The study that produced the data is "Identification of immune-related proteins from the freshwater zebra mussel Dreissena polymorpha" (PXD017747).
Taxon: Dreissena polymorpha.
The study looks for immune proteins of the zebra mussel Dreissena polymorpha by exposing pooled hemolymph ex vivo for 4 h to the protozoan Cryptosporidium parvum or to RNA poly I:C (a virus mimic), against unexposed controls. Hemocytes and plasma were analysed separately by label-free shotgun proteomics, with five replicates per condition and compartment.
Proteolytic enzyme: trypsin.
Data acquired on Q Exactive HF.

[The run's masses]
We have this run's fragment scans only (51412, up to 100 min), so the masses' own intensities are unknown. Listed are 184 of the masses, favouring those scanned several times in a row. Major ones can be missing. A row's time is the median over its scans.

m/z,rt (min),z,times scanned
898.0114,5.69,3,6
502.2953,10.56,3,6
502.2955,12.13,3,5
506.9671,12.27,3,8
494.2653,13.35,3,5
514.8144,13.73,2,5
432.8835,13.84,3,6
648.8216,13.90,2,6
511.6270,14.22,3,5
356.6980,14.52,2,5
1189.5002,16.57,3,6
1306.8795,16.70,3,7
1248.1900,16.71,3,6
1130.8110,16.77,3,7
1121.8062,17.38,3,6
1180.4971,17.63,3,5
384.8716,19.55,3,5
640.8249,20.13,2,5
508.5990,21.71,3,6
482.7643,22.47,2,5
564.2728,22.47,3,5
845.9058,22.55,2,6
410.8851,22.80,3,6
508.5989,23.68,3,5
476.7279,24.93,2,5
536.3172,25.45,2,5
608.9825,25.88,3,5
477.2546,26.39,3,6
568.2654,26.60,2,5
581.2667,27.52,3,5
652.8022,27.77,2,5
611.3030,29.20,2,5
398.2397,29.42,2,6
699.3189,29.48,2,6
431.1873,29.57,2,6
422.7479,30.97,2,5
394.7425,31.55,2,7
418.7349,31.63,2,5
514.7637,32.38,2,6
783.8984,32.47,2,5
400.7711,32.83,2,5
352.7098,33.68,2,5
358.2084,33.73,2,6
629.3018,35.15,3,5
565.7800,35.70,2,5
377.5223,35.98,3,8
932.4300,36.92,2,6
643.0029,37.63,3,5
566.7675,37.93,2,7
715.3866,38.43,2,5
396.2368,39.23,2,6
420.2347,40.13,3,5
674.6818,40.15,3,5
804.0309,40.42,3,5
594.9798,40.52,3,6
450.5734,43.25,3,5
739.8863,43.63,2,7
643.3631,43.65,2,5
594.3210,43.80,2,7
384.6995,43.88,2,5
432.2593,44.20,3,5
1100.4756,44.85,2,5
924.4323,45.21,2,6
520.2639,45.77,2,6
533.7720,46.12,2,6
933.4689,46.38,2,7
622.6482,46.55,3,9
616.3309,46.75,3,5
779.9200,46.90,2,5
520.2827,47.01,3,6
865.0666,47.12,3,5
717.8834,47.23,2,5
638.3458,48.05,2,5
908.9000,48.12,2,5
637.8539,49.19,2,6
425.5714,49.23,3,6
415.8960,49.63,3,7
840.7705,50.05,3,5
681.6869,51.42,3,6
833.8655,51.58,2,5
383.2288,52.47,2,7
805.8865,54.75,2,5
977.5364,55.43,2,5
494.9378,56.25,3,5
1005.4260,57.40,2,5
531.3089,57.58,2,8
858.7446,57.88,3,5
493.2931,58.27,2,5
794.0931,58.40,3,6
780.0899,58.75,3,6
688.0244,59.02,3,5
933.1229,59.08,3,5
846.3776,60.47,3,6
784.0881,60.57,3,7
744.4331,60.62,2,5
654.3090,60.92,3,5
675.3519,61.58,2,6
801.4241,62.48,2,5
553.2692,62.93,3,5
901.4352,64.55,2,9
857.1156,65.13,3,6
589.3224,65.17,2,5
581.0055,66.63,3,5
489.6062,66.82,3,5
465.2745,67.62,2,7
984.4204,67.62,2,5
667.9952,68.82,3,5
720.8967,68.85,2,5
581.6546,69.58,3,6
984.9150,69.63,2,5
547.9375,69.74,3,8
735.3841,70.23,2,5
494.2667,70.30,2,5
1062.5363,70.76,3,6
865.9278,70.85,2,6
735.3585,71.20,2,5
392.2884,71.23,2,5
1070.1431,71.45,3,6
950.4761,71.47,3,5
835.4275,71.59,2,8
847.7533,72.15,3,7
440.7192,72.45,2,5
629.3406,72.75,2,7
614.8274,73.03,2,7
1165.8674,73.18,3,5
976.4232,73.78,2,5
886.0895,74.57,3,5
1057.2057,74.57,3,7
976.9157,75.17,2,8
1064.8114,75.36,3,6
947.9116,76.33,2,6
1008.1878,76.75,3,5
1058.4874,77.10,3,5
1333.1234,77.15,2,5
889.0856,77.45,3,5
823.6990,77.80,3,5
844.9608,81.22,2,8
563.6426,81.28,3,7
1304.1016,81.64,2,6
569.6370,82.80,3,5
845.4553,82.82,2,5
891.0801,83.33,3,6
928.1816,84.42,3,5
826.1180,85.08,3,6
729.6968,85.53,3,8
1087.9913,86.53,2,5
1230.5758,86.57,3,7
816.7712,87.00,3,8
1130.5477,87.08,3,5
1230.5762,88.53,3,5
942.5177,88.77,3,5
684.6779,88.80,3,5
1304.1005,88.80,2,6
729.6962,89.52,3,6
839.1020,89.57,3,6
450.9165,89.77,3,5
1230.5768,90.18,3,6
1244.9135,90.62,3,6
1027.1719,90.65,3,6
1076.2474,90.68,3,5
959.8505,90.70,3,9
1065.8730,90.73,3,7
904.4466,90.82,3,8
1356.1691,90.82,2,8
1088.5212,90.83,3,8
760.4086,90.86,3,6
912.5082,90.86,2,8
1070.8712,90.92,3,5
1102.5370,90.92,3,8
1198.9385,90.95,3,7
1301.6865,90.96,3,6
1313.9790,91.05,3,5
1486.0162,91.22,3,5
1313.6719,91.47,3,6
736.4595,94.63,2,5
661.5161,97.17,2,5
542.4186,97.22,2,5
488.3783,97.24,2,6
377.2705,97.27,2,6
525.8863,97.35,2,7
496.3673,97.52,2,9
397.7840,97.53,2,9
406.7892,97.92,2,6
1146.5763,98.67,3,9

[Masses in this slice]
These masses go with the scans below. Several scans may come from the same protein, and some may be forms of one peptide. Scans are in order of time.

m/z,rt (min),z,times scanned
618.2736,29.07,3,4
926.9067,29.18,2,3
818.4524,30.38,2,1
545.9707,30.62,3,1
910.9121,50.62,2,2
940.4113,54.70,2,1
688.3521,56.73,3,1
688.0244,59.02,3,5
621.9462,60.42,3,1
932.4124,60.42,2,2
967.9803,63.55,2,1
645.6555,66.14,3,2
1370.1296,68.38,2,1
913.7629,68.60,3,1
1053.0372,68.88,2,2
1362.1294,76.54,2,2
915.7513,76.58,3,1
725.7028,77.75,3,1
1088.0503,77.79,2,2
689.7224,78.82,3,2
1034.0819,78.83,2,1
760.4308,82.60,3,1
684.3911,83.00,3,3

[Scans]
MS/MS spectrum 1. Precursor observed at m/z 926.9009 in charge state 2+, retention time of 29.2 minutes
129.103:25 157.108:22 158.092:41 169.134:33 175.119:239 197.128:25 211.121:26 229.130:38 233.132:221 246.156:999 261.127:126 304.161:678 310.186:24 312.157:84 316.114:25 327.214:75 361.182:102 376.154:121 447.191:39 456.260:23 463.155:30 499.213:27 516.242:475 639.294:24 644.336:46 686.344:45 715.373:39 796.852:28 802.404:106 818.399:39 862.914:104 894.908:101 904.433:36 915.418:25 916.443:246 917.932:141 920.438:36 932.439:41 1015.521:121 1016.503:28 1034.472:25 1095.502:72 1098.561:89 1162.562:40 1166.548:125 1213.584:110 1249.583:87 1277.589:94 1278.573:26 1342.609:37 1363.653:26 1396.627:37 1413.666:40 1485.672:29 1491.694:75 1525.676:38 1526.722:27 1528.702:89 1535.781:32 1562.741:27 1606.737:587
Candidate sequences:
1. M(ox)LDAEDM(ox)VNSAKPDER (strong, 90%)
Identified fragments: [(157.11, "y1-H2O+"), (158.09, "y1-NH3+"), (175.12, "y1+"), (197.13, "b2-CH4SO+"), (233.13, "a2+"), (261.13, "b2+"), (304.16, "y2+"), (312.16, "b3-CH4SO+"), (316.11, "DAE internal"), (376.15, "b3+"), (447.19, "b4+"), (499.21, "y4-NH3+"), (516.24, "y4+"), (639.29, "y11++"), (644.34, "y5+"), (715.37, "y6+"), (796.85, "y14++"), (802.40, "y7+"), (894.91, "prec-CH4SO++"), (916.44, "y8+"), (1015.52, "y9+"), (1098.56, "y10-CH4SO+"), (1162.56, "y10+"), (1213.58, "y11-CH4SO+"), (1277.59, "y11+"), (1413.67, "y13-CH4SO+")]
Likely interfering peptide: VARETEAYNSQIEDAR [z=2] - y2+ 246.16, b3+ 327.21, y3+ 361.18, b4+ 456.26, b6+ 686.34, y7+ 818.40, y8+ 932.44, y9+ 1095.50, y10+ 1166.55, b11+ 1249.58, y12+ 1396.63, y13+ 1525.68, b14+ 1606.74

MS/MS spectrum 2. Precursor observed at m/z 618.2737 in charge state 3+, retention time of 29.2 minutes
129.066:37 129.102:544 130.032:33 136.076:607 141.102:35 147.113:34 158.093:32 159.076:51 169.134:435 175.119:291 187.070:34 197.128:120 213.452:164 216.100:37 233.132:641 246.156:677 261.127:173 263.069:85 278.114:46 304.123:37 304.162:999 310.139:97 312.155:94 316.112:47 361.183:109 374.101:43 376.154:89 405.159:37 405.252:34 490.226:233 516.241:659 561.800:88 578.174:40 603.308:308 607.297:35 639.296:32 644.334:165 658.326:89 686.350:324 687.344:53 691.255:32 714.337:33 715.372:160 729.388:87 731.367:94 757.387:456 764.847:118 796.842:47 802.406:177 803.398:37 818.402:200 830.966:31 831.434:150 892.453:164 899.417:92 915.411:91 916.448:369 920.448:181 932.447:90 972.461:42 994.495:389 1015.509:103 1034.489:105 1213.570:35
The same neutral mass as scan 1, at another charge and at about the same time. The peaks in common include that scan's y4+, y5+, y6+, y7+, y8+, y9+, y11++ and y14++.
Candidate sequences:
1. M(ox)LDAEDM(ox)VNSAKPDER (very strong, 99%)
Identified fragments: [(158.09, "y1-NH3+"), (175.12, "y1+"), (197.13, "b2-CH4SO+"), (233.13, "a2+"), (261.13, "b2+"), (304.16, "y2+"), (312.16, "b3-CH4SO+"), (316.11, "DAE internal"), (376.15, "b3+"), (516.24, "y4+"), (607.30, "y11-CH4SO++"), (639.30, "y11++"), (644.33, "y5+"), (691.26, "b6+"), (715.37, "y6+"), (764.85, "y14-CH4SO++"), (796.84, "y14++"), (802.41, "y7+"), (899.42, "y8-NH3+"), (916.45, "y8+"), (1015.51, "y9+")]
Likely interfering peptide: VARETEAYNSQIEDAR [z=3] - y2+ 246.16, y3+ 361.18, y4+ 490.23, y5+ 603.31, b6+ 686.35, y6+ 731.37, b7+ 757.39, y7+ 818.40, b8+ 920.45, y8+ 932.45, b9+ 1034.49

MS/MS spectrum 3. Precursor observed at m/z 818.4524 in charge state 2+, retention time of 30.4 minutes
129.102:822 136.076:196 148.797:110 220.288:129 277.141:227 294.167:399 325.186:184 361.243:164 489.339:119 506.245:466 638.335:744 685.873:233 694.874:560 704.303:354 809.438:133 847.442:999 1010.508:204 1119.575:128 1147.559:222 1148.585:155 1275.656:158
Candidate sequences:
1. HRPDLIDYHKLTK (very strong, 99%)
Identified fragments: [(129.10, "y1-H2O+"), (136.08, "imm. Y"), (277.14, "b2-NH3+"), (294.17, "b2+"), (361.24, "y3+"), (489.34, "y4+"), (506.25, "b4+"), (638.34, "b10++"), (685.87, "b11-H2O++"), (694.87, "b11++"), (809.44, "prec-H2O++"), (847.44, "b7+"), (1010.51, "b8+"), (1147.56, "b9+"), (1275.66, "b10+")]

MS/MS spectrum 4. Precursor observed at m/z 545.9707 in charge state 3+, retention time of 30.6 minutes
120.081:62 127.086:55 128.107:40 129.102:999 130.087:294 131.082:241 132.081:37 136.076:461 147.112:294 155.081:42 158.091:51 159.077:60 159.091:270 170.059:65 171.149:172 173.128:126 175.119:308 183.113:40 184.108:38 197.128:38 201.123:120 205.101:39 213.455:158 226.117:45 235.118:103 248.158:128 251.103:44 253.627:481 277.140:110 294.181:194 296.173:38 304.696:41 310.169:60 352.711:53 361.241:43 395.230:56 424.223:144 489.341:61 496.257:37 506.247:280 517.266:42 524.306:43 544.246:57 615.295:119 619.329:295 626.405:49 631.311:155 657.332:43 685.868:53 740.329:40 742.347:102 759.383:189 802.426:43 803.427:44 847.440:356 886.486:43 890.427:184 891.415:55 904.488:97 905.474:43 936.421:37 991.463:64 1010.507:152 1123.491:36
Same neutral mass as scan 3, at another charge and at about the same time. The peaks in common include that scan's b4+, b7+, b8+, y3+ and y4+.
Candidate sequences:
1. HRPDLIDYHKLTK (very strong, 99%)
Identified fragments: [(129.10, "y1-H2O+"), (130.09, "y1-NH3+"), (136.08, "imm. Y"), (147.11, "y1+"), (248.16, "y2+"), (253.63, "b4++"), (277.14, "b2-NH3+"), (304.70, "y5-H2O++"), (310.17, "b5++"), (361.24, "y3+"), (395.23, "y6++"), (424.22, "b7++"), (489.34, "y4+"), (506.25, "b4+"), (619.33, "b5+"), (626.41, "y5+"), (685.87, "b11-H2O++"), (847.44, "b7+"), (886.49, "y7-H2O+"), (904.49, "y7+"), (1010.51, "b8+")]

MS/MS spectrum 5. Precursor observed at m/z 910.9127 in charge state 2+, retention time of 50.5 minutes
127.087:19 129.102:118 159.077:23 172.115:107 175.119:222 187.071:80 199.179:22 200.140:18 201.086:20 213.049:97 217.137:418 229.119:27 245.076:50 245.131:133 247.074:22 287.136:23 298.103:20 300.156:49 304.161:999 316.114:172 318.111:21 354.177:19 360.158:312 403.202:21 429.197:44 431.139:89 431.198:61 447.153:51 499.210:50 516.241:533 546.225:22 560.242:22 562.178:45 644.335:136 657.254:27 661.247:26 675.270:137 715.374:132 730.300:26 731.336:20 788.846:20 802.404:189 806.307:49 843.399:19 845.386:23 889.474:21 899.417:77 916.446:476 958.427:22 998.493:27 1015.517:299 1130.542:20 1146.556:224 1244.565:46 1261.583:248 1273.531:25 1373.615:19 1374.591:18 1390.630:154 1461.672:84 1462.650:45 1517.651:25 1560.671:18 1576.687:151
Against scan 1, this peptide measures about 31.98 Da lighter. Shared peaks include that scan's y1+, y2+, y4+, y5+, y6+, y7+, y8+ and y9+.
Candidate sequences:
1. MLDAEDMVNSAKPDER (very strong, 99%)
Identified fragments: [(159.08, "SA internal"), (175.12, "y1+"), (187.07, "DA internal"), (200.14, "AK internal"), (201.09, "AE internal"), (217.14, "a2+"), (229.12, "LD internal"), (245.08, "ED internal"), (245.13, "b2+"), (247.07, "DM internal"), (287.14, "y2-NH3+"), (298.10, "DAE-H2O internal"), (300.16, "LDA internal"), (304.16, "y2+"), (316.11, "DAE internal"), (360.16, "b3+"), (403.20, "a4+"), (429.20, "LDAE internal"), (431.14, "DAED internal"), (431.20, "b4+"), (447.15, "AEDM internal"), (499.21, "y4-NH3+"), (516.24, "y4+"), (560.24, "b5+"), (644.34, "y5+"), (657.25, "b6-H2O+"), (675.27, "b6+"), (715.37, "y6+"), (731.34, "y13++"), (788.85, "y14++"), (802.40, "y7+"), (806.31, "b7+"), (845.39, "y15++"), (899.42, "y8-NH3+"), (916.45, "y8+"), (998.49, "y9-NH3+"), (1015.52, "y9+"), (1146.56, "y10+"), (1244.57, "y11-NH3+"), (1261.58, "y11+"), (1390.63, "y12+"), (1461.67, "y13+"), (1517.65, "b14+"), (1576.69, "y14+")]

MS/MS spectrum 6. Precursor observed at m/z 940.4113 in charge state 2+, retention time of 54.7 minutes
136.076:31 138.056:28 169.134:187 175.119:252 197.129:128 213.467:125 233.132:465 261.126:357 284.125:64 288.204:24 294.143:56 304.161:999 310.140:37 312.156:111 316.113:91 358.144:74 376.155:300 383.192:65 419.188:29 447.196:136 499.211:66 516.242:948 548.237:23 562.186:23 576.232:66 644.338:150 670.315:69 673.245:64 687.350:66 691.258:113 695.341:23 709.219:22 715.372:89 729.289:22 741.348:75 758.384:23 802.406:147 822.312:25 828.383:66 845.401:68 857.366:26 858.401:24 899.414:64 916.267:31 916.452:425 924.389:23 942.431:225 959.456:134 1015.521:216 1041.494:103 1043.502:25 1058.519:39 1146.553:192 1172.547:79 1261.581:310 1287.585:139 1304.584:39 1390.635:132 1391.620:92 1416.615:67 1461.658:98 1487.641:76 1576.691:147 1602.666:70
Compared with scan 2, this peptide measures about 27.01 Da heavier. Shared peaks include scan 2's b2+, b3+, b6+, y1+, y2+ and y4+.
Candidate sequences:
1. M(ox)LDAEDMVNSAK(carb)PDER (weak, 50%)
Identified fragments: [(175.12, "y1+"), (197.13, "b2-CH4SO+"), (233.13, "a2+"), (261.13, "b2+"), (304.16, "y2+"), (312.16, "b3-CH4SO+"), (316.11, "DAE internal"), (358.14, "b3-H2O+"), (376.16, "b3+"), (383.19, "b4-CH4SO+"), (419.19, "y3+"), (447.20, "b4+"), (499.21, "y4-NH3+"), (516.24, "y4+"), (548.24, "a5+"), (576.23, "b5+"), (670.32, "y5-NH3+"), (673.25, "b6-H2O+"), (687.35, "y5+"), (691.26, "b6+"), (741.35, "y6-NH3+"), (758.38, "y6+"), (822.31, "b7+"), (828.38, "y7-NH3+"), (845.40, "y7+"), (857.37, "b8-CH4SO+"), (942.43, "y8-NH3+"), (959.46, "y8+"), (1041.49, "y9-NH3+"), (1058.52, "y9+"), (1172.55, "y10-NH3+"), (1287.59, "y11-NH3+"), (1304.58, "y11+"), (1416.62, "y12-NH3+"), (1461.66, "b13+"), (1487.64, "y13-NH3+"), (1576.69, "b14+"), (1602.67, "y14-NH3+")]

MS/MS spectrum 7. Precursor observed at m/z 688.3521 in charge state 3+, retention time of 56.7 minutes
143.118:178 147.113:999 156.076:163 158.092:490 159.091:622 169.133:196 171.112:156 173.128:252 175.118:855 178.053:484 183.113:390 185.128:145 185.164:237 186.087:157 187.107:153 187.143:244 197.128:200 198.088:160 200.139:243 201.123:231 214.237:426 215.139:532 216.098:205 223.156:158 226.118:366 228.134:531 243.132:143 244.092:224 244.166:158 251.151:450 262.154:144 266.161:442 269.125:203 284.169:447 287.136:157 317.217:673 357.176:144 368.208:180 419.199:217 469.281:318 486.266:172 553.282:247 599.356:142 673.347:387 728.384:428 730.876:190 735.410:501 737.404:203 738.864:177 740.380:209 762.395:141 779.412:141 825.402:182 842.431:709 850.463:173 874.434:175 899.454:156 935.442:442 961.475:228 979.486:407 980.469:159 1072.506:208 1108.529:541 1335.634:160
Candidate sequences:
1. KAGTQIENIEEDFRN(deam)GLK (strong, 95%)
Identified fragments: [(147.11, "y1+"), (183.11, "b2-NH3+"), (200.14, "b2+"), (269.13, "GTQ-H2O internal"), (287.14, "GTQ internal"), (317.22, "y3+"), (357.18, "IEN internal"), (368.21, "y6++"), (419.20, "DFR internal"), (486.27, "b5+"), (599.36, "b6+"), (728.38, "b7+"), (735.41, "y6+"), (825.40, "b8-NH3+"), (842.43, "b8+"), (961.48, "y8-H2O+"), (979.49, "y8+"), (1108.53, "y9+"), (1335.63, "y11+")]

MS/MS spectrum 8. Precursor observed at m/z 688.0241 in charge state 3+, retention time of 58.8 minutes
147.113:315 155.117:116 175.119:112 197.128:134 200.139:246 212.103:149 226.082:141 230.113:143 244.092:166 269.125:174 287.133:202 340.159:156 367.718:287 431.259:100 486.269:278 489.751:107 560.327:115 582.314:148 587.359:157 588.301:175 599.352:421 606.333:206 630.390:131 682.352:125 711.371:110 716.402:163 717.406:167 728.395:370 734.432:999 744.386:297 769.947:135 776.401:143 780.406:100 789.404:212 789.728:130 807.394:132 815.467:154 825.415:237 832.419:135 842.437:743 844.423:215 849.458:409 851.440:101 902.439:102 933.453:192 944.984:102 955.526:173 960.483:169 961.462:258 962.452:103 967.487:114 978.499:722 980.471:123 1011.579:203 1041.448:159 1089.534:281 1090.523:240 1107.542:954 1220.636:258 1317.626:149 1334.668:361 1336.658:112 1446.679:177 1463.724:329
Relative to scan 7, this peptide measures about 0.98 Da lighter. The peaks in common include that scan's b2+, b5+, b6+, b7+, b8+ and y1+. Shifted by that mass, divided by the ion's charge: that scan's y6+ to 734.43, y6++ to 367.72, y8+ to 978.50, y9+ to 1107.54, y11+ to 1334.67.
Candidate sequences:
1. KAGTQIENIEEDFRNGLK (very strong, 99%)
Identified fragments: [(147.11, "y1+"), (200.14, "b2+"), (212.10, "TQ-H2O internal"), (226.08, "EN-H2O internal"), (230.11, "TQ internal"), (244.09, "EN internal"), (269.13, "GTQ-H2O internal"), (287.13, "GTQ internal"), (367.72, "y6++"), (431.26, "y4+"), (486.27, "b5+"), (489.75, "y8++"), (587.36, "y5+"), (599.35, "b6+"), (682.35, "prec-NH3+++"), (711.37, "b7-NH3+"), (717.41, "y6-NH3+"), (728.40, "b7+"), (734.43, "y6+"), (807.39, "b14-H2O++"), (825.42, "b8-NH3+"), (832.42, "y7-NH3+"), (842.44, "b8+"), (844.42, "y14-NH3++"), (849.46, "y7+"), (955.53, "b9+"), (960.48, "y8-H2O+"), (961.46, "y8-NH3+"), (967.49, "y17++"), (978.50, "y8+"), (1089.53, "y9-H2O+"), (1090.52, "y9-NH3+"), (1107.54, "y9+"), (1220.64, "y10+"), (1317.63, "y11-NH3+"), (1334.67, "y11+"), (1446.68, "y12-NH3+"), (1463.72, "y12+")]

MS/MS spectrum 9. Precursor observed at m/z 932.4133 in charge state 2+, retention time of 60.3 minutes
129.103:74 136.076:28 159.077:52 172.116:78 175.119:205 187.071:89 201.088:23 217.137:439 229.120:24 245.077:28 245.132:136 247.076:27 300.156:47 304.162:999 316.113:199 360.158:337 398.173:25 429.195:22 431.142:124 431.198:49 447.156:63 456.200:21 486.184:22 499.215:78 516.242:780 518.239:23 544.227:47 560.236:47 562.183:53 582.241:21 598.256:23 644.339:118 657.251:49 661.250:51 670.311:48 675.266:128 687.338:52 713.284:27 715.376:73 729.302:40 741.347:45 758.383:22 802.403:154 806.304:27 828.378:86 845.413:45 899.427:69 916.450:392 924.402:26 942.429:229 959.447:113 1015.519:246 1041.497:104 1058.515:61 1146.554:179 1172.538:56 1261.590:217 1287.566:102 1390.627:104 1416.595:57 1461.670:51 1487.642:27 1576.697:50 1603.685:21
Candidate sequences:
1. MLDAEDMVNSAK(carb)PDER (weak, 50%)
Identified fragments: [(159.08, "SA internal"), (175.12, "y1+"), (187.07, "DA internal"), (201.09, "AE internal"), (217.14, "a2+"), (229.12, "LD internal"), (245.08, "ED internal"), (245.13, "b2+"), (247.08, "DM internal"), (300.16, "LDA internal"), (304.16, "y2+"), (316.11, "DAE internal"), (360.16, "b3+"), (429.20, "LDAE internal"), (431.14, "DAED internal"), (431.20, "b4+"), (447.16, "AEDM internal"), (499.22, "y4-NH3+"), (516.24, "y4+"), (560.24, "b5+"), (657.25, "b6-H2O+"), (670.31, "y5-NH3+"), (675.27, "b6+"), (687.34, "y5+"), (741.35, "y6-NH3+"), (758.38, "y6+"), (806.30, "b7+"), (828.38, "y7-NH3+"), (845.41, "y7+"), (942.43, "y8-NH3+"), (959.45, "y8+"), (1041.50, "y9-NH3+"), (1058.52, "y9+"), (1172.54, "y10-NH3+"), (1287.57, "y11-NH3+"), (1416.60, "y12-NH3+"), (1487.64, "y13-NH3+")]

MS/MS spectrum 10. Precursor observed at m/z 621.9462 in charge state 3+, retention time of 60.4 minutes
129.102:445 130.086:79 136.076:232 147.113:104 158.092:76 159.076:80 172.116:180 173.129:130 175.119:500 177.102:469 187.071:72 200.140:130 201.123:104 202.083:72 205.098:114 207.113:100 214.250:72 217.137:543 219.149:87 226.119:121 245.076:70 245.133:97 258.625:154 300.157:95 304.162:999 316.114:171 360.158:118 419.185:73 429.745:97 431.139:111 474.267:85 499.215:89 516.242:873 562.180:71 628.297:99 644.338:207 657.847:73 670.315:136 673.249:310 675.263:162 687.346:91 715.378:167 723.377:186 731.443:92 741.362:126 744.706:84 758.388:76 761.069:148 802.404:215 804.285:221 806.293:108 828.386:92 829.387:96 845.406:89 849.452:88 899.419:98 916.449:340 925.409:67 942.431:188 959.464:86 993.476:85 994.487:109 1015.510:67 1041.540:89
Relative to scan 5, this peptide measures about 43.01 Da heavier. Shared peaks include that scan's b2+, b3+, b6+, b7+, y1+, y2+ and y4+. Shifted by that mass: scan 5's y5+ to 687.35, y6+ to 758.39, y7+ to 845.41, y8+ to 959.46.
Candidate sequences:
1. MLDAEDMVNSAK(carb)PDER (moderate, 70%)
Identified fragments: [(158.09, "y1-NH3+"), (159.08, "SA internal"), (175.12, "y1+"), (187.07, "DA internal"), (202.08, "NS internal"), (217.14, "a2+"), (245.08, "ED internal"), (245.13, "b2+"), (258.63, "y4++"), (300.16, "LDA internal"), (304.16, "y2+"), (316.11, "DAE internal"), (360.16, "b3+"), (419.19, "y3+"), (431.14, "DAED internal"), (499.22, "y4-NH3+"), (516.24, "y4+"), (670.32, "y5-NH3+"), (675.26, "b6+"), (687.35, "y5+"), (741.36, "y6-NH3+"), (758.39, "y6+"), (806.29, "b7+"), (828.39, "y7-NH3+"), (829.39, "y7-NH3+ isotope"), (845.41, "y7+"), (942.43, "y8-NH3+"), (959.46, "y8+")]

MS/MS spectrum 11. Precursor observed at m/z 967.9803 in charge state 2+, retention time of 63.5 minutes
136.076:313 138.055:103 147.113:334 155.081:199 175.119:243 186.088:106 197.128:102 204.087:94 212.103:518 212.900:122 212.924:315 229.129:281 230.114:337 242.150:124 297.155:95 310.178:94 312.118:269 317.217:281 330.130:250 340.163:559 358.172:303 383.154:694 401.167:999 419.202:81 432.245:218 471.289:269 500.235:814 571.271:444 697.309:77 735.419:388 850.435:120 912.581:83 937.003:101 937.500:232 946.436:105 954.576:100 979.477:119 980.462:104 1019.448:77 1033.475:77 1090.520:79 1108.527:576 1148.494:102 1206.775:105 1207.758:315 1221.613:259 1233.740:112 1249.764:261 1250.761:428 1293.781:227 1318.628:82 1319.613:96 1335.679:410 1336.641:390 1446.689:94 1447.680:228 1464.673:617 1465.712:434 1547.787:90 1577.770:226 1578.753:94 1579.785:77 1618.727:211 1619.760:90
Against scan 7, the neutral mass is about 128.09 Da lighter. Recurring here: scan 7's y1+, y3+, y6+, y8+ and y9+. Shifted by that mass: that scan's b5+ to 358.17 (b4+ here).
Candidate sequences:
1. AGTQIENIEEDFRN(deam)GLK (very strong, 99%)
Identified fragments: [(147.11, "y1+"), (212.10, "b3-H2O+"), (230.11, "b3+"), (317.22, "y3+"), (340.16, "b4-H2O+"), (358.17, "b4+"), (419.20, "DFR internal"), (432.25, "y4+"), (697.31, "b7-NH3+"), (735.42, "y6+"), (850.44, "y7+"), (979.48, "y8+"), (1090.52, "y9-H2O+"), (1108.53, "y9+"), (1221.61, "y10+"), (1318.63, "y11-NH3+"), (1335.68, "y11+"), (1446.69, "y12-H2O+"), (1447.68, "y12-NH3+"), (1464.67, "y12+"), (1577.77, "y13+"), (1618.73, "b14+")]

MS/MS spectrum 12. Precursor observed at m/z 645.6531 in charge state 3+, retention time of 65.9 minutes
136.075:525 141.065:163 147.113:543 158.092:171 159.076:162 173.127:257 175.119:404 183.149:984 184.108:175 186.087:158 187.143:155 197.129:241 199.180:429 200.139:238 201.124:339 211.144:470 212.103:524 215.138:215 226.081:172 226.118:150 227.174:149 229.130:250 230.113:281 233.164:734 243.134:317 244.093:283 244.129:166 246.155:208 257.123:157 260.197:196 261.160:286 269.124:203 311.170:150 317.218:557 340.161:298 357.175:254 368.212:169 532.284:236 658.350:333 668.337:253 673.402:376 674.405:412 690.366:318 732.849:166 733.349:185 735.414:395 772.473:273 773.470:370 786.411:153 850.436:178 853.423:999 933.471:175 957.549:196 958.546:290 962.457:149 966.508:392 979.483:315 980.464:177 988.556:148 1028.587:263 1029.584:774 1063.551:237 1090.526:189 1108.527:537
The same neutral mass as scan 11, in a different charge state, but 2 min later. Shared peaks include scan 11's b3+, y1+, y3+, y6+, y7+, y8+ and y9+.
Candidate sequences:
1. AGTQIENIEEDFRN(deam)GLK (very strong, 98%)
Identified fragments: [(147.11, "y1+"), (212.10, "b3-H2O+"), (230.11, "b3+"), (260.20, "y2+"), (317.22, "y3+"), (340.16, "b4-H2O+"), (357.18, "IEN internal"), (368.21, "y6++"), (732.85, "y12++"), (733.35, "y12++ isotope"), (735.41, "y6+"), (850.44, "y7+"), (853.42, "y14++"), (962.46, "y8-NH3+"), (979.48, "y8+"), (1108.53, "y9+")]

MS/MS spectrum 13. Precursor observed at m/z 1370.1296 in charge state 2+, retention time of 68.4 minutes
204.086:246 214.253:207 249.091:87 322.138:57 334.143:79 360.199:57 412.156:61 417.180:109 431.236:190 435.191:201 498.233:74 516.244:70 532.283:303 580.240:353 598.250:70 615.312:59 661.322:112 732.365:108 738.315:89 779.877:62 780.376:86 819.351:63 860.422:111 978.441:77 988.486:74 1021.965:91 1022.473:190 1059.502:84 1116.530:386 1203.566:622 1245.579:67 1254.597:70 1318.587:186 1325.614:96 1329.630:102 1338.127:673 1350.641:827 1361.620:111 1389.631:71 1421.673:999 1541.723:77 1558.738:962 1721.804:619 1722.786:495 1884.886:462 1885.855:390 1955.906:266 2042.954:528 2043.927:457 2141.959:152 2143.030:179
Candidate sequences:
1. SVM(ox)TYVSAYYHAFSGAQQAETAANR (very strong, 99%)
Identified fragments: [(249.09, "M(ox)T internal"), (322.14, "SAY internal"), (334.14, "b3+"), (360.20, "y3+"), (412.16, "M(ox)TY internal"), (417.18, "b4-H2O+"), (431.24, "y4+"), (435.19, "b4+"), (532.28, "y5+"), (580.24, "b5-H2O+"), (598.25, "b5+"), (661.32, "y6+"), (732.37, "y7+"), (779.88, "y15++"), (780.38, "y15++ isotope"), (860.42, "y8+"), (978.44, "y18++"), (988.49, "y9+"), (1021.97, "y19++"), (1022.47, "y19++ isotope"), (1059.50, "y10+"), (1116.53, "y11+"), (1203.57, "y12+"), (1318.59, "b11+"), (1325.61, "b12-CH4SO+"), (1338.13, "prec-CH4SO++"), (1350.64, "y13+"), (1361.62, "prec-NH3++"), (1389.63, "b12+"), (1421.67, "y14+"), (1541.72, "y15-NH3+"), (1558.74, "y15+"), (1721.80, "y16+"), (1884.89, "y17+"), (1955.91, "y18+"), (2042.95, "y19+"), (2141.96, "y20+")]

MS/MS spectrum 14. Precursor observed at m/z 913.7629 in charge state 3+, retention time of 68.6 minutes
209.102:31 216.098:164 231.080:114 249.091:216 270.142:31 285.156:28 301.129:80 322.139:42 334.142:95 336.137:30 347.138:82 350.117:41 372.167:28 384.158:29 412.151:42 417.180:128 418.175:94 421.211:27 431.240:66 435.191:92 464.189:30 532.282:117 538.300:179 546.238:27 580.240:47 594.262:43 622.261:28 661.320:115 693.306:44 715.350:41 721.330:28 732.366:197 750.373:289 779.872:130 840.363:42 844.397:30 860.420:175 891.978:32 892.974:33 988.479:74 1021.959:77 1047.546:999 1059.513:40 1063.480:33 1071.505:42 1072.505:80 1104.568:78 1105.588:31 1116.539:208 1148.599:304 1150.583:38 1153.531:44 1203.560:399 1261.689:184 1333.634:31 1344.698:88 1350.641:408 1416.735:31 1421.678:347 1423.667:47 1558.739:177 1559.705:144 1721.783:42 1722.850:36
Same neutral mass as scan 13, in a different charge state and at about the same time. Shared peaks include that scan's y11+, y12+, y13+, y14+, y15+, y15++, y16+ and y19++.
Candidate sequences:
1. SVM(ox)TYVSAYYHAFSGAQQAETAANR (strong, 90%)
Identified fragments: [(209.10, "HA internal"), (216.10, "SGA internal"), (231.08, "M(ox)T-H2O internal"), (249.09, "M(ox)T internal"), (270.14, "b3-CH4SO+"), (301.13, "YH internal"), (322.14, "SAY internal"), (334.14, "b3+"), (372.17, "YHA internal"), (412.15, "M(ox)TY internal"), (417.18, "b4-H2O+"), (421.21, "YVSA internal"), (431.24, "y4+"), (435.19, "b4+"), (464.19, "YYH internal"), (532.28, "y5+"), (580.24, "b5-H2O+"), (661.32, "y6+"), (732.37, "y7+"), (779.87, "y15++"), (860.42, "y8+"), (988.48, "y9+"), (1021.96, "y19++"), (1059.51, "y10+"), (1071.51, "y20++"), (1116.54, "y11+"), (1203.56, "y12+"), (1350.64, "y13+"), (1421.68, "y14+"), (1558.74, "y15+"), (1559.71, "b14-CH4SO+"), (1721.78, "y16+")]

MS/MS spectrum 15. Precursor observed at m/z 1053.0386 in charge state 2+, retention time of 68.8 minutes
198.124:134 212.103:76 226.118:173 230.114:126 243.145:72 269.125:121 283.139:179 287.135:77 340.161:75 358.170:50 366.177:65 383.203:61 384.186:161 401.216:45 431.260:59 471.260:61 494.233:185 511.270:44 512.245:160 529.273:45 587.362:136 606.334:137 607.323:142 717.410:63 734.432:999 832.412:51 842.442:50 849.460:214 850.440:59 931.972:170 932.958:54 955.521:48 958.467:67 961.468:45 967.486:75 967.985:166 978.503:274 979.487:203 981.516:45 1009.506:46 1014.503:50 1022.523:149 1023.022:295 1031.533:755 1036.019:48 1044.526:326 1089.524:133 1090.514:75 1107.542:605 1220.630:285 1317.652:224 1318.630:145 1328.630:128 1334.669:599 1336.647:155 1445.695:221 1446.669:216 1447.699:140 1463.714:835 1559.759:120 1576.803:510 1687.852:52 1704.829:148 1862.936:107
Candidate sequences:
1. K(carb)AGTQIENIEEDFRNGLK (weak, 50%)
2. (carb)-KAGTQIENIEEDFRNGLK (weak, 40%)
Too few site-determining ions to place the modification firmly.
Identified fragments, taking the likeliest candidate: [(212.10, "TQ-H2O internal"), (226.12, "b2-NH3+"), (230.11, "TQ internal"), (243.15, "b2+"), (269.13, "GTQ-H2O internal"), (283.14, "b3-NH3+"), (287.14, "GTQ internal"), (358.17, "AGTQ internal"), (383.20, "b4-H2O+"), (384.19, "b4-NH3+"), (401.22, "b4+"), (431.26, "y4+"), (511.27, "b5-H2O+"), (512.25, "b5-NH3+"), (529.27, "b5+"), (587.36, "y5+"), (717.41, "y6-NH3+"), (734.43, "y6+"), (849.46, "y7+"), (931.97, "y16++"), (958.47, "y17-H2O++"), (961.47, "y8-NH3+"), (967.49, "y17++"), (967.99, "y17++ isotope"), (978.50, "y8+"), (981.52, "b9-NH3+"), (1044.53, "prec-NH3++"), (1089.52, "y9-H2O+"), (1090.51, "y9-NH3+"), (1107.54, "y9+"), (1220.63, "y10+"), (1317.65, "y11-NH3+"), (1334.67, "y11+"), (1445.70, "y12-H2O+"), (1446.67, "y12-NH3+"), (1463.71, "y12+"), (1559.76, "y13-NH3+"), (1576.80, "y13+"), (1687.85, "y14-NH3+"), (1862.94, "y16+")]

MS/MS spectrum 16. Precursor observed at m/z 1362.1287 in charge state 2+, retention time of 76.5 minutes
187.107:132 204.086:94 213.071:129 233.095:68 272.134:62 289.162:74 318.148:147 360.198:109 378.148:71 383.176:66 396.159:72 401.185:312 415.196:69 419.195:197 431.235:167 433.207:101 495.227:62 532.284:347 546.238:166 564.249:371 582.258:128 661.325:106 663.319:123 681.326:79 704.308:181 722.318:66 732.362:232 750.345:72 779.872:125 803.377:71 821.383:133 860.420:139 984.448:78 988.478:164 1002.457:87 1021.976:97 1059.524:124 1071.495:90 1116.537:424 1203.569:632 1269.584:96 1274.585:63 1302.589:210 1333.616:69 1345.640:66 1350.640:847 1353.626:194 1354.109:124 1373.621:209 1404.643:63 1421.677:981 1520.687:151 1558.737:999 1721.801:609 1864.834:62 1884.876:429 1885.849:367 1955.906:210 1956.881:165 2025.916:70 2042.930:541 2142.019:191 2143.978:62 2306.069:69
Compared with scan 13, the neutral mass is about 16.00 Da lighter. Recurring here: scan 13's y14+, y15+, y15++, y16+, y17+, y18+, y19+ and y19++. Moved by the same mass: scan 13's b3+ to 318.15, b4+ to 419.20, b5+ to 582.26, b11+ to 1302.59, b12+ to 1373.62.
Candidate sequences:
1. SVMTYVSAYYHAFSGAQQAETAANR (very strong, 99%)
Identified fragments: [(187.11, "b2+"), (233.10, "MT internal"), (272.13, "y2-NH3+"), (289.16, "y2+"), (318.15, "b3+"), (360.20, "y3+"), (378.15, "MTY-H2O internal"), (396.16, "MTY internal"), (401.19, "b4-H2O+"), (419.20, "b4+"), (431.24, "y4+"), (495.23, "VMTY internal"), (532.28, "y5+"), (564.25, "b5-H2O+"), (582.26, "b5+"), (661.33, "y6+"), (663.32, "b6-H2O+"), (681.33, "b6+"), (732.36, "y7+"), (750.35, "b7-H2O+"), (779.87, "y15++"), (821.38, "b8-H2O+"), (860.42, "y8+"), (984.45, "b9-H2O+"), (988.48, "y9+"), (1002.46, "b9+"), (1021.98, "y19++"), (1059.52, "y10+"), (1071.50, "y20++"), (1116.54, "y11+"), (1203.57, "y12+"), (1274.59, "a11+"), (1302.59, "b11+"), (1333.62, "y13-NH3+"), (1350.64, "y13+"), (1353.63, "prec-NH3++"), (1373.62, "b12+"), (1404.64, "y14-NH3+"), (1421.68, "y14+"), (1520.69, "b13+"), (1558.74, "y15+"), (1721.80, "y16+"), (1884.88, "y17+"), (1955.91, "y18+"), (2025.92, "y19-NH3+"), (2042.93, "y19+"), (2142.02, "y20+")]

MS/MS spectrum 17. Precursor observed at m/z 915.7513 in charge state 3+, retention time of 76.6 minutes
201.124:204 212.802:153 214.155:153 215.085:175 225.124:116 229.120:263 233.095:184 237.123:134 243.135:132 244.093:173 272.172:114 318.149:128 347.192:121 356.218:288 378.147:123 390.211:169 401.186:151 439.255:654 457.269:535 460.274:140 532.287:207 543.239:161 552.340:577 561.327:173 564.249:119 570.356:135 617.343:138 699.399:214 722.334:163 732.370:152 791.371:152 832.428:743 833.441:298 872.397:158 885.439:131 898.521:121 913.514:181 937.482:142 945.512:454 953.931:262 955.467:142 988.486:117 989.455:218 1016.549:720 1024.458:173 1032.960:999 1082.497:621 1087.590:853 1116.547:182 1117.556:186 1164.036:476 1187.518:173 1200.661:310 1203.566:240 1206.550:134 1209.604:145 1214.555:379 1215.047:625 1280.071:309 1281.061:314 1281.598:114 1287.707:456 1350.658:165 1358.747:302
Candidate sequences: no peptide assigned

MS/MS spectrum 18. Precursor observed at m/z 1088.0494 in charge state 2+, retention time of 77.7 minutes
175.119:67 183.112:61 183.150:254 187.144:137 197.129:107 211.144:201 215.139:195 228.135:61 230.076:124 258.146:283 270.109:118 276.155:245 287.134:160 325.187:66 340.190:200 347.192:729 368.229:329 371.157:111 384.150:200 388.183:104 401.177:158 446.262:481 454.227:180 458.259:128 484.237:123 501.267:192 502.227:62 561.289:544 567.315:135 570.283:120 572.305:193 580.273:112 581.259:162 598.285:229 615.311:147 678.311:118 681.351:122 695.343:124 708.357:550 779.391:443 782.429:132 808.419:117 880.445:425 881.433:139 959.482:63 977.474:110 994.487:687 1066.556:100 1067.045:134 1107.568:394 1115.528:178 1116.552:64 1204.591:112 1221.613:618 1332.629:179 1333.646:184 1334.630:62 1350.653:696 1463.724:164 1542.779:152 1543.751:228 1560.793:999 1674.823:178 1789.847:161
Candidate sequences:
1. LTK(carb)DNPIENLNTAFDVAEK (strong, 90%)
Identified fragments: [(183.15, "PI-CO internal"), (187.14, "a2+"), (197.13, "b2-H2O+"), (211.14, "PI internal"), (215.14, "b2+"), (228.14, "NL internal"), (230.08, "DN internal"), (258.15, "y2-H2O+"), (276.16, "y2+"), (287.13, "K(carb)D internal"), (325.19, "NPI internal"), (340.19, "PIE internal"), (347.19, "y3+"), (368.23, "b3-H2O+"), (388.18, "TK(carb)D internal"), (401.18, "K(carb)DN internal"), (446.26, "y4+"), (454.23, "NPIE internal"), (484.24, "b4-NH3+"), (501.27, "b4+"), (502.23, "TK(carb)DN internal"), (561.29, "y5+"), (567.32, "PIENL internal"), (598.29, "b5-NH3+"), (615.31, "b5+"), (695.34, "b6-NH3+"), (708.36, "y6+"), (779.39, "y7+"), (808.42, "b7-NH3+"), (880.45, "y8+"), (994.49, "y9+"), (1107.57, "y10+"), (1204.59, "y11-NH3+"), (1221.61, "y11+"), (1332.63, "y12-H2O+"), (1333.65, "y12-NH3+"), (1350.65, "y12+"), (1463.72, "y13+"), (1542.78, "y14-H2O+"), (1543.75, "y14-NH3+"), (1560.79, "y14+"), (1674.82, "y15+"), (1789.85, "y16+")]

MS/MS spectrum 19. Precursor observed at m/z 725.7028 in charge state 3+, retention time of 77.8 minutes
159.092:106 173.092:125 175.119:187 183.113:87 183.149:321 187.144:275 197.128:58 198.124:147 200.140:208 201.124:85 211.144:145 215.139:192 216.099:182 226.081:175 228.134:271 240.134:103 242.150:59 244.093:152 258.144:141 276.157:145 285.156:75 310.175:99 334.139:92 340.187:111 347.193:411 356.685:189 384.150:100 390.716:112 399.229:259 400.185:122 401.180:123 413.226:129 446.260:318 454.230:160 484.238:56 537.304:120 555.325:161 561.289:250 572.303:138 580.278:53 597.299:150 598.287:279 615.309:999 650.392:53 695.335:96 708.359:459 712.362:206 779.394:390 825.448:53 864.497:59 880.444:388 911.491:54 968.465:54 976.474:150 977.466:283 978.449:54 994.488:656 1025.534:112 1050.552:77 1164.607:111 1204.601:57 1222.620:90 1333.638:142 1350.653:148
The same neutral mass as scan 18, at another charge and at about the same time. The peaks in common include scan 18's y3+, y4+, y5+, y6+, y7+, y8+, y9+ and y12+.
Candidate sequences:
1. LTK(carb)DNPIENLNTAFDVAEK (strong, 85%)
Identified fragments: [(173.09, "TA internal"), (183.15, "PI-CO internal"), (187.14, "a2+"), (197.13, "b2-H2O+"), (200.14, "NL-CO internal"), (211.14, "PI internal"), (215.14, "b2+"), (216.10, "NT internal"), (226.08, "EN-H2O internal"), (228.13, "NL internal"), (244.09, "EN internal"), (258.14, "y2-H2O+"), (276.16, "y2+"), (334.14, "AFD internal"), (340.19, "PIE internal"), (347.19, "y3+"), (356.69, "b6++"), (401.18, "K(carb)DN internal"), (413.23, "b7++"), (446.26, "y4+"), (454.23, "NPIE internal"), (484.24, "b4-NH3+"), (561.29, "y5+"), (597.30, "b5-H2O+"), (598.29, "b5-NH3+"), (615.31, "b5+"), (695.34, "b6-NH3+"), (708.36, "y6+"), (712.36, "b6+"), (779.39, "y7+"), (825.45, "b7+"), (880.44, "y8+"), (976.47, "y9-H2O+"), (977.47, "y9-NH3+"), (994.49, "y9+"), (1333.64, "y12-NH3+"), (1350.65, "y12+")]

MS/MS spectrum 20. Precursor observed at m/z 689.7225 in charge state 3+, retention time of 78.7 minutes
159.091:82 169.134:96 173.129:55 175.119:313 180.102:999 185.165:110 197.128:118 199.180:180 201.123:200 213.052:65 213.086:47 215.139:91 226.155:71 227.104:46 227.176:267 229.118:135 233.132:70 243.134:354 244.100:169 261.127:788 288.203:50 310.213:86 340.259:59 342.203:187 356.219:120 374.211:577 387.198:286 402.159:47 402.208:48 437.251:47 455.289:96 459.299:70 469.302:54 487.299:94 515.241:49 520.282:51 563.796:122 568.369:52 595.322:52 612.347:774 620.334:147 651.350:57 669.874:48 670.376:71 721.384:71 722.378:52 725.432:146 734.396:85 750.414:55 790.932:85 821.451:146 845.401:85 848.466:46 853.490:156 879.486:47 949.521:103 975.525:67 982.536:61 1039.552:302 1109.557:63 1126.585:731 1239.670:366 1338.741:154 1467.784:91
Candidate sequences:
1. LM(ox)LLLEVISGEQLPKPDR (very strong, 99%)
Identified fragments: [(173.13, "IS-CO internal"), (175.12, "y1+"), (197.13, "b2-CH4SO+"), (199.18, "LL-CO internal"), (201.12, "IS internal"), (213.09, "PD internal"), (215.14, "LE-CO internal"), (226.16, "PK internal"), (227.18, "LL internal"), (229.12, "EV internal"), (233.13, "a2+"), (243.13, "LE internal"), (261.13, "b2+"), (310.21, "b3-CH4SO+"), (340.26, "LLL internal"), (342.20, "LEV internal"), (356.22, "LLE internal"), (374.21, "b3+"), (387.20, "y3+"), (402.16, "SGEQ internal"), (455.29, "LLEV internal"), (459.30, "a4+"), (469.30, "LLLE internal"), (487.30, "b4+"), (520.28, "y9++"), (563.80, "y10++"), (595.32, "y5-NH3+"), (612.35, "y5+"), (620.33, "y11++"), (669.87, "y12++"), (670.38, "y12++ isotope"), (725.43, "y6+"), (734.40, "y13++"), (790.93, "y14++"), (853.49, "y7+"), (982.54, "y8+"), (1039.55, "y9+"), (1109.56, "y10-NH3+"), (1126.59, "y10+"), (1239.67, "y11+"), (1338.74, "y12+"), (1467.78, "y13+")]

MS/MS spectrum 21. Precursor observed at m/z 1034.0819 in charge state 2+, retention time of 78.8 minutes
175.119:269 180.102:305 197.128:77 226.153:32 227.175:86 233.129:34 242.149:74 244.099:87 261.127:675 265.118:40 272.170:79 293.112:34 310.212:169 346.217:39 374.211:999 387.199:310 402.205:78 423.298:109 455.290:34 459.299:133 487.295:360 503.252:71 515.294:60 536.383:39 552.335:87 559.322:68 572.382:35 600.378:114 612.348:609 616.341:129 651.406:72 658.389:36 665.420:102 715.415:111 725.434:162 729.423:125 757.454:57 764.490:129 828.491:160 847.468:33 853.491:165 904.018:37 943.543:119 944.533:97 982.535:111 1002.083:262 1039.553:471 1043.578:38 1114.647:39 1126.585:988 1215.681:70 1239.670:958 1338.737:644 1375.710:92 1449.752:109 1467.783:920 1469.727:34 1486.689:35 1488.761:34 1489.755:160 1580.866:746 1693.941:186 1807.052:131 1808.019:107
Same neutral mass as scan 20, in a different charge state and at about the same time. Shared peaks include that scan's y6+, y7+, y8+, y9+, y10+, y11+, y12+ and y13+.
Candidate sequences:
1. LM(ox)LLLEVISGEQLPKPDR (very strong, 99%)
Identified fragments: [(175.12, "y1+"), (197.13, "b2-CH4SO+"), (226.15, "PK internal"), (227.18, "LL internal"), (233.13, "a2+"), (242.15, "QL internal"), (261.13, "b2+"), (310.21, "b3-CH4SO+"), (346.22, "a3+"), (374.21, "b3+"), (387.20, "y3+"), (423.30, "b4-CH4SO+"), (455.29, "LLEV internal"), (459.30, "a4+"), (487.30, "b4+"), (515.29, "y4+"), (536.38, "b5-CH4SO+"), (572.38, "a5+"), (600.38, "b5+"), (612.35, "y5+"), (665.42, "b6-CH4SO+"), (725.43, "y6+"), (729.42, "b6+"), (764.49, "b7-CH4SO+"), (828.49, "b7+"), (853.49, "y7+"), (904.02, "y16++"), (982.54, "y8+"), (1002.08, "prec-CH4SO++"), (1039.55, "y9+"), (1126.59, "y10+"), (1239.67, "y11+"), (1338.74, "y12+"), (1467.78, "y13+"), (1580.87, "y14+"), (1693.94, "y15+")]

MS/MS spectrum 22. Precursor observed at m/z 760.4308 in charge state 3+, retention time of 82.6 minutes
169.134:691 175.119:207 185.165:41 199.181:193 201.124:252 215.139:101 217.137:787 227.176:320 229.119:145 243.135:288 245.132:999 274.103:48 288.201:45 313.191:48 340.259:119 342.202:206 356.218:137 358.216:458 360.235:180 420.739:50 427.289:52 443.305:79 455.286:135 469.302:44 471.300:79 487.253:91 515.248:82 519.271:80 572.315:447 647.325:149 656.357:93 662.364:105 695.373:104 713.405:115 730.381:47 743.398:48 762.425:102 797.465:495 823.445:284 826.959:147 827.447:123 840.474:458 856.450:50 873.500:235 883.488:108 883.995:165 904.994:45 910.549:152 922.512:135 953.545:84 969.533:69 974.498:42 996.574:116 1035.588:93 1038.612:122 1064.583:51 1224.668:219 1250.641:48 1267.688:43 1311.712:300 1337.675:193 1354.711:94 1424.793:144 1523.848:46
Candidate sequences: unidentified

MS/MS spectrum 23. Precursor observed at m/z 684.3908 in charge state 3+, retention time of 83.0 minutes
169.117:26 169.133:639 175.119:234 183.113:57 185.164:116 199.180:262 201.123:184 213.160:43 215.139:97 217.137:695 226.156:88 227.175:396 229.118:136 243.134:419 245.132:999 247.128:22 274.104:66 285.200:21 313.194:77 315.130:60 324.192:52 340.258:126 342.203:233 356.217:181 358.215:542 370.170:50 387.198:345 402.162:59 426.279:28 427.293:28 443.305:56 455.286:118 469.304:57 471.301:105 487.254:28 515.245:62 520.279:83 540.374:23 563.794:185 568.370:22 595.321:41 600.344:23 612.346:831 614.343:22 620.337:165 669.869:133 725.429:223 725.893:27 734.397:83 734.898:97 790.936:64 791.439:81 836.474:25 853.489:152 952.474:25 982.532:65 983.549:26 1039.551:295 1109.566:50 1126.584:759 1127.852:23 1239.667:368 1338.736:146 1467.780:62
Relative to scan 20, this peptide measures about 16.00 Da lighter. Shared peaks include that scan's y10++, y11+, y11++, y12+, y12++, y13+, y13++ and y14++. Shifted by that mass: scan 20's b2+ to 245.13, b3+ to 358.22, b4+ to 471.30.
Candidate sequences:
1. LMLLLEVISGEQLPKPDR (very strong, 99%)
Identified fragments: [(175.12, "y1+"), (183.11, "IS-H2O internal"), (185.16, "VI-CO internal"), (199.18, "LL-CO internal"), (201.12, "IS internal"), (213.16, "VI internal"), (215.14, "LE-CO internal"), (217.14, "a2+"), (226.16, "PK internal"), (227.18, "LL internal"), (229.12, "EV internal"), (243.13, "LE internal"), (245.13, "b2+"), (274.10, "SGE internal"), (315.13, "GEQ internal"), (324.19, "LEV-H2O internal"), (340.26, "LLL internal"), (342.20, "LEV internal"), (356.22, "LLE internal"), (358.22, "b3+"), (370.17, "y3-NH3+"), (387.20, "y3+"), (402.16, "SGEQ internal"), (443.31, "a4+"), (455.29, "LLEV internal"), (469.30, "LLLE internal"), (471.30, "b4+"), (520.28, "y9++"), (563.79, "y10++"), (595.32, "y5-NH3+"), (612.35, "y5+"), (620.34, "y11++"), (669.87, "y12++"), (725.43, "y6+"), (734.40, "y13++"), (734.90, "y13++ isotope"), (790.94, "y14++"), (791.44, "y14++ isotope"), (853.49, "y7+"), (982.53, "y8+"), (1039.55, "y9+"), (1109.57, "y10-NH3+"), (1126.58, "y10+"), (1239.67, "y11+"), (1338.74, "y12+"), (1467.78, "y13+")]

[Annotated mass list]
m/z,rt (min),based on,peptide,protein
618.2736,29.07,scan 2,M(ox)LDAEDM(ox)VNSAKPDER,F-actin cross-linking protein (A0A9D4KXE1)
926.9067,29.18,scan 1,M(ox)LDAEDM(ox)VNSAKPDER,F-actin cross-linking protein (A0A9D4KXE1)
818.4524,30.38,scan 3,HRPDLIDYHKLTK,F-actin cross-linking protein (A0A9D4KXE1)
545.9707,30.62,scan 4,HRPDLIDYHKLTK,F-actin cross-linking protein (A0A9D4KXE1)
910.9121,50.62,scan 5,MLDAEDMVNSAKPDER,F-actin cross-linking protein (A0A9D4KXE1)
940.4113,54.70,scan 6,M(ox)LDAEDMVNSAK(carb)PDER (uncertain),"F-actin cross-linking protein (A0A9D4KXE1), if the peptide is right"
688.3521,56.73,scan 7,KAGTQIENIEEDFRN(deam)GLK,F-actin cross-linking protein (A0A9D4KXE1)
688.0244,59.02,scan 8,KAGTQIENIEEDFRNGLK,F-actin cross-linking protein (A0A9D4KXE1)
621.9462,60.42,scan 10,MLDAEDMVNSAK(carb)PDER (uncertain),"F-actin cross-linking protein (A0A9D4KXE1), if the peptide is right"
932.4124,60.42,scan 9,MLDAEDMVNSAK(carb)PDER (only a guess),"F-actin cross-linking protein (A0A9D4KXE1), if the peptide is right"
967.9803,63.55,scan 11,AGTQIENIEEDFRN(deam)GLK,F-actin cross-linking protein (A0A9D4KXE1)
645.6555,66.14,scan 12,AGTQIENIEEDFRN(deam)GLK,F-actin cross-linking protein (A0A9D4KXE1)
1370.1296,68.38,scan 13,SVM(ox)TYVSAYYHAFSGAQQAETAANR,F-actin cross-linking protein (A0A9D4KXE1)
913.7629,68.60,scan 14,SVM(ox)TYVSAYYHAFSGAQQAETAANR,F-actin cross-linking protein (A0A9D4KXE1)
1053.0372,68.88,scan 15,K(carb)AGTQIENIEEDFRNGLK (site uncertain),F-actin cross-linking protein (A0A9D4KXE1)
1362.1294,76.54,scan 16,SVMTYVSAYYHAFSGAQQAETAANR,F-actin cross-linking protein (A0A9D4KXE1)
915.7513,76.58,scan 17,unassigned,-
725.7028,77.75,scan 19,LTK(carb)DNPIENLNTAFDVAEK,F-actin cross-linking protein (A0A9D4KXE1)
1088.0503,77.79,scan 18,LTK(carb)DNPIENLNTAFDVAEK,F-actin cross-linking protein (A0A9D4KXE1)
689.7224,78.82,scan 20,LM(ox)LLLEVISGEQLPKPDR,F-actin cross-linking protein (A0A9D4KXE1)
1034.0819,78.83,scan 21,LM(ox)LLLEVISGEQLPKPDR,F-actin cross-linking protein (A0A9D4KXE1)
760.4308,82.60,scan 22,unassigned,-
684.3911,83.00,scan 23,LMLLLEVISGEQLPKPDR,F-actin cross-linking protein (A0A9D4KXE1)

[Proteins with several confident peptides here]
- Scans 1, 2, 3, 4, 5, 7, 8, 11, 12, 13, 14, 15, 16, 18, 19, 20, 21 and 23: 7 peptides of F-actin cross-linking protein (DPMN_090261, A0A9D4KXE1). These scans cover residues 46-81, 185-213 and 220-260 of its 927 residues. Scans 6, 9 and 10 may belong here too.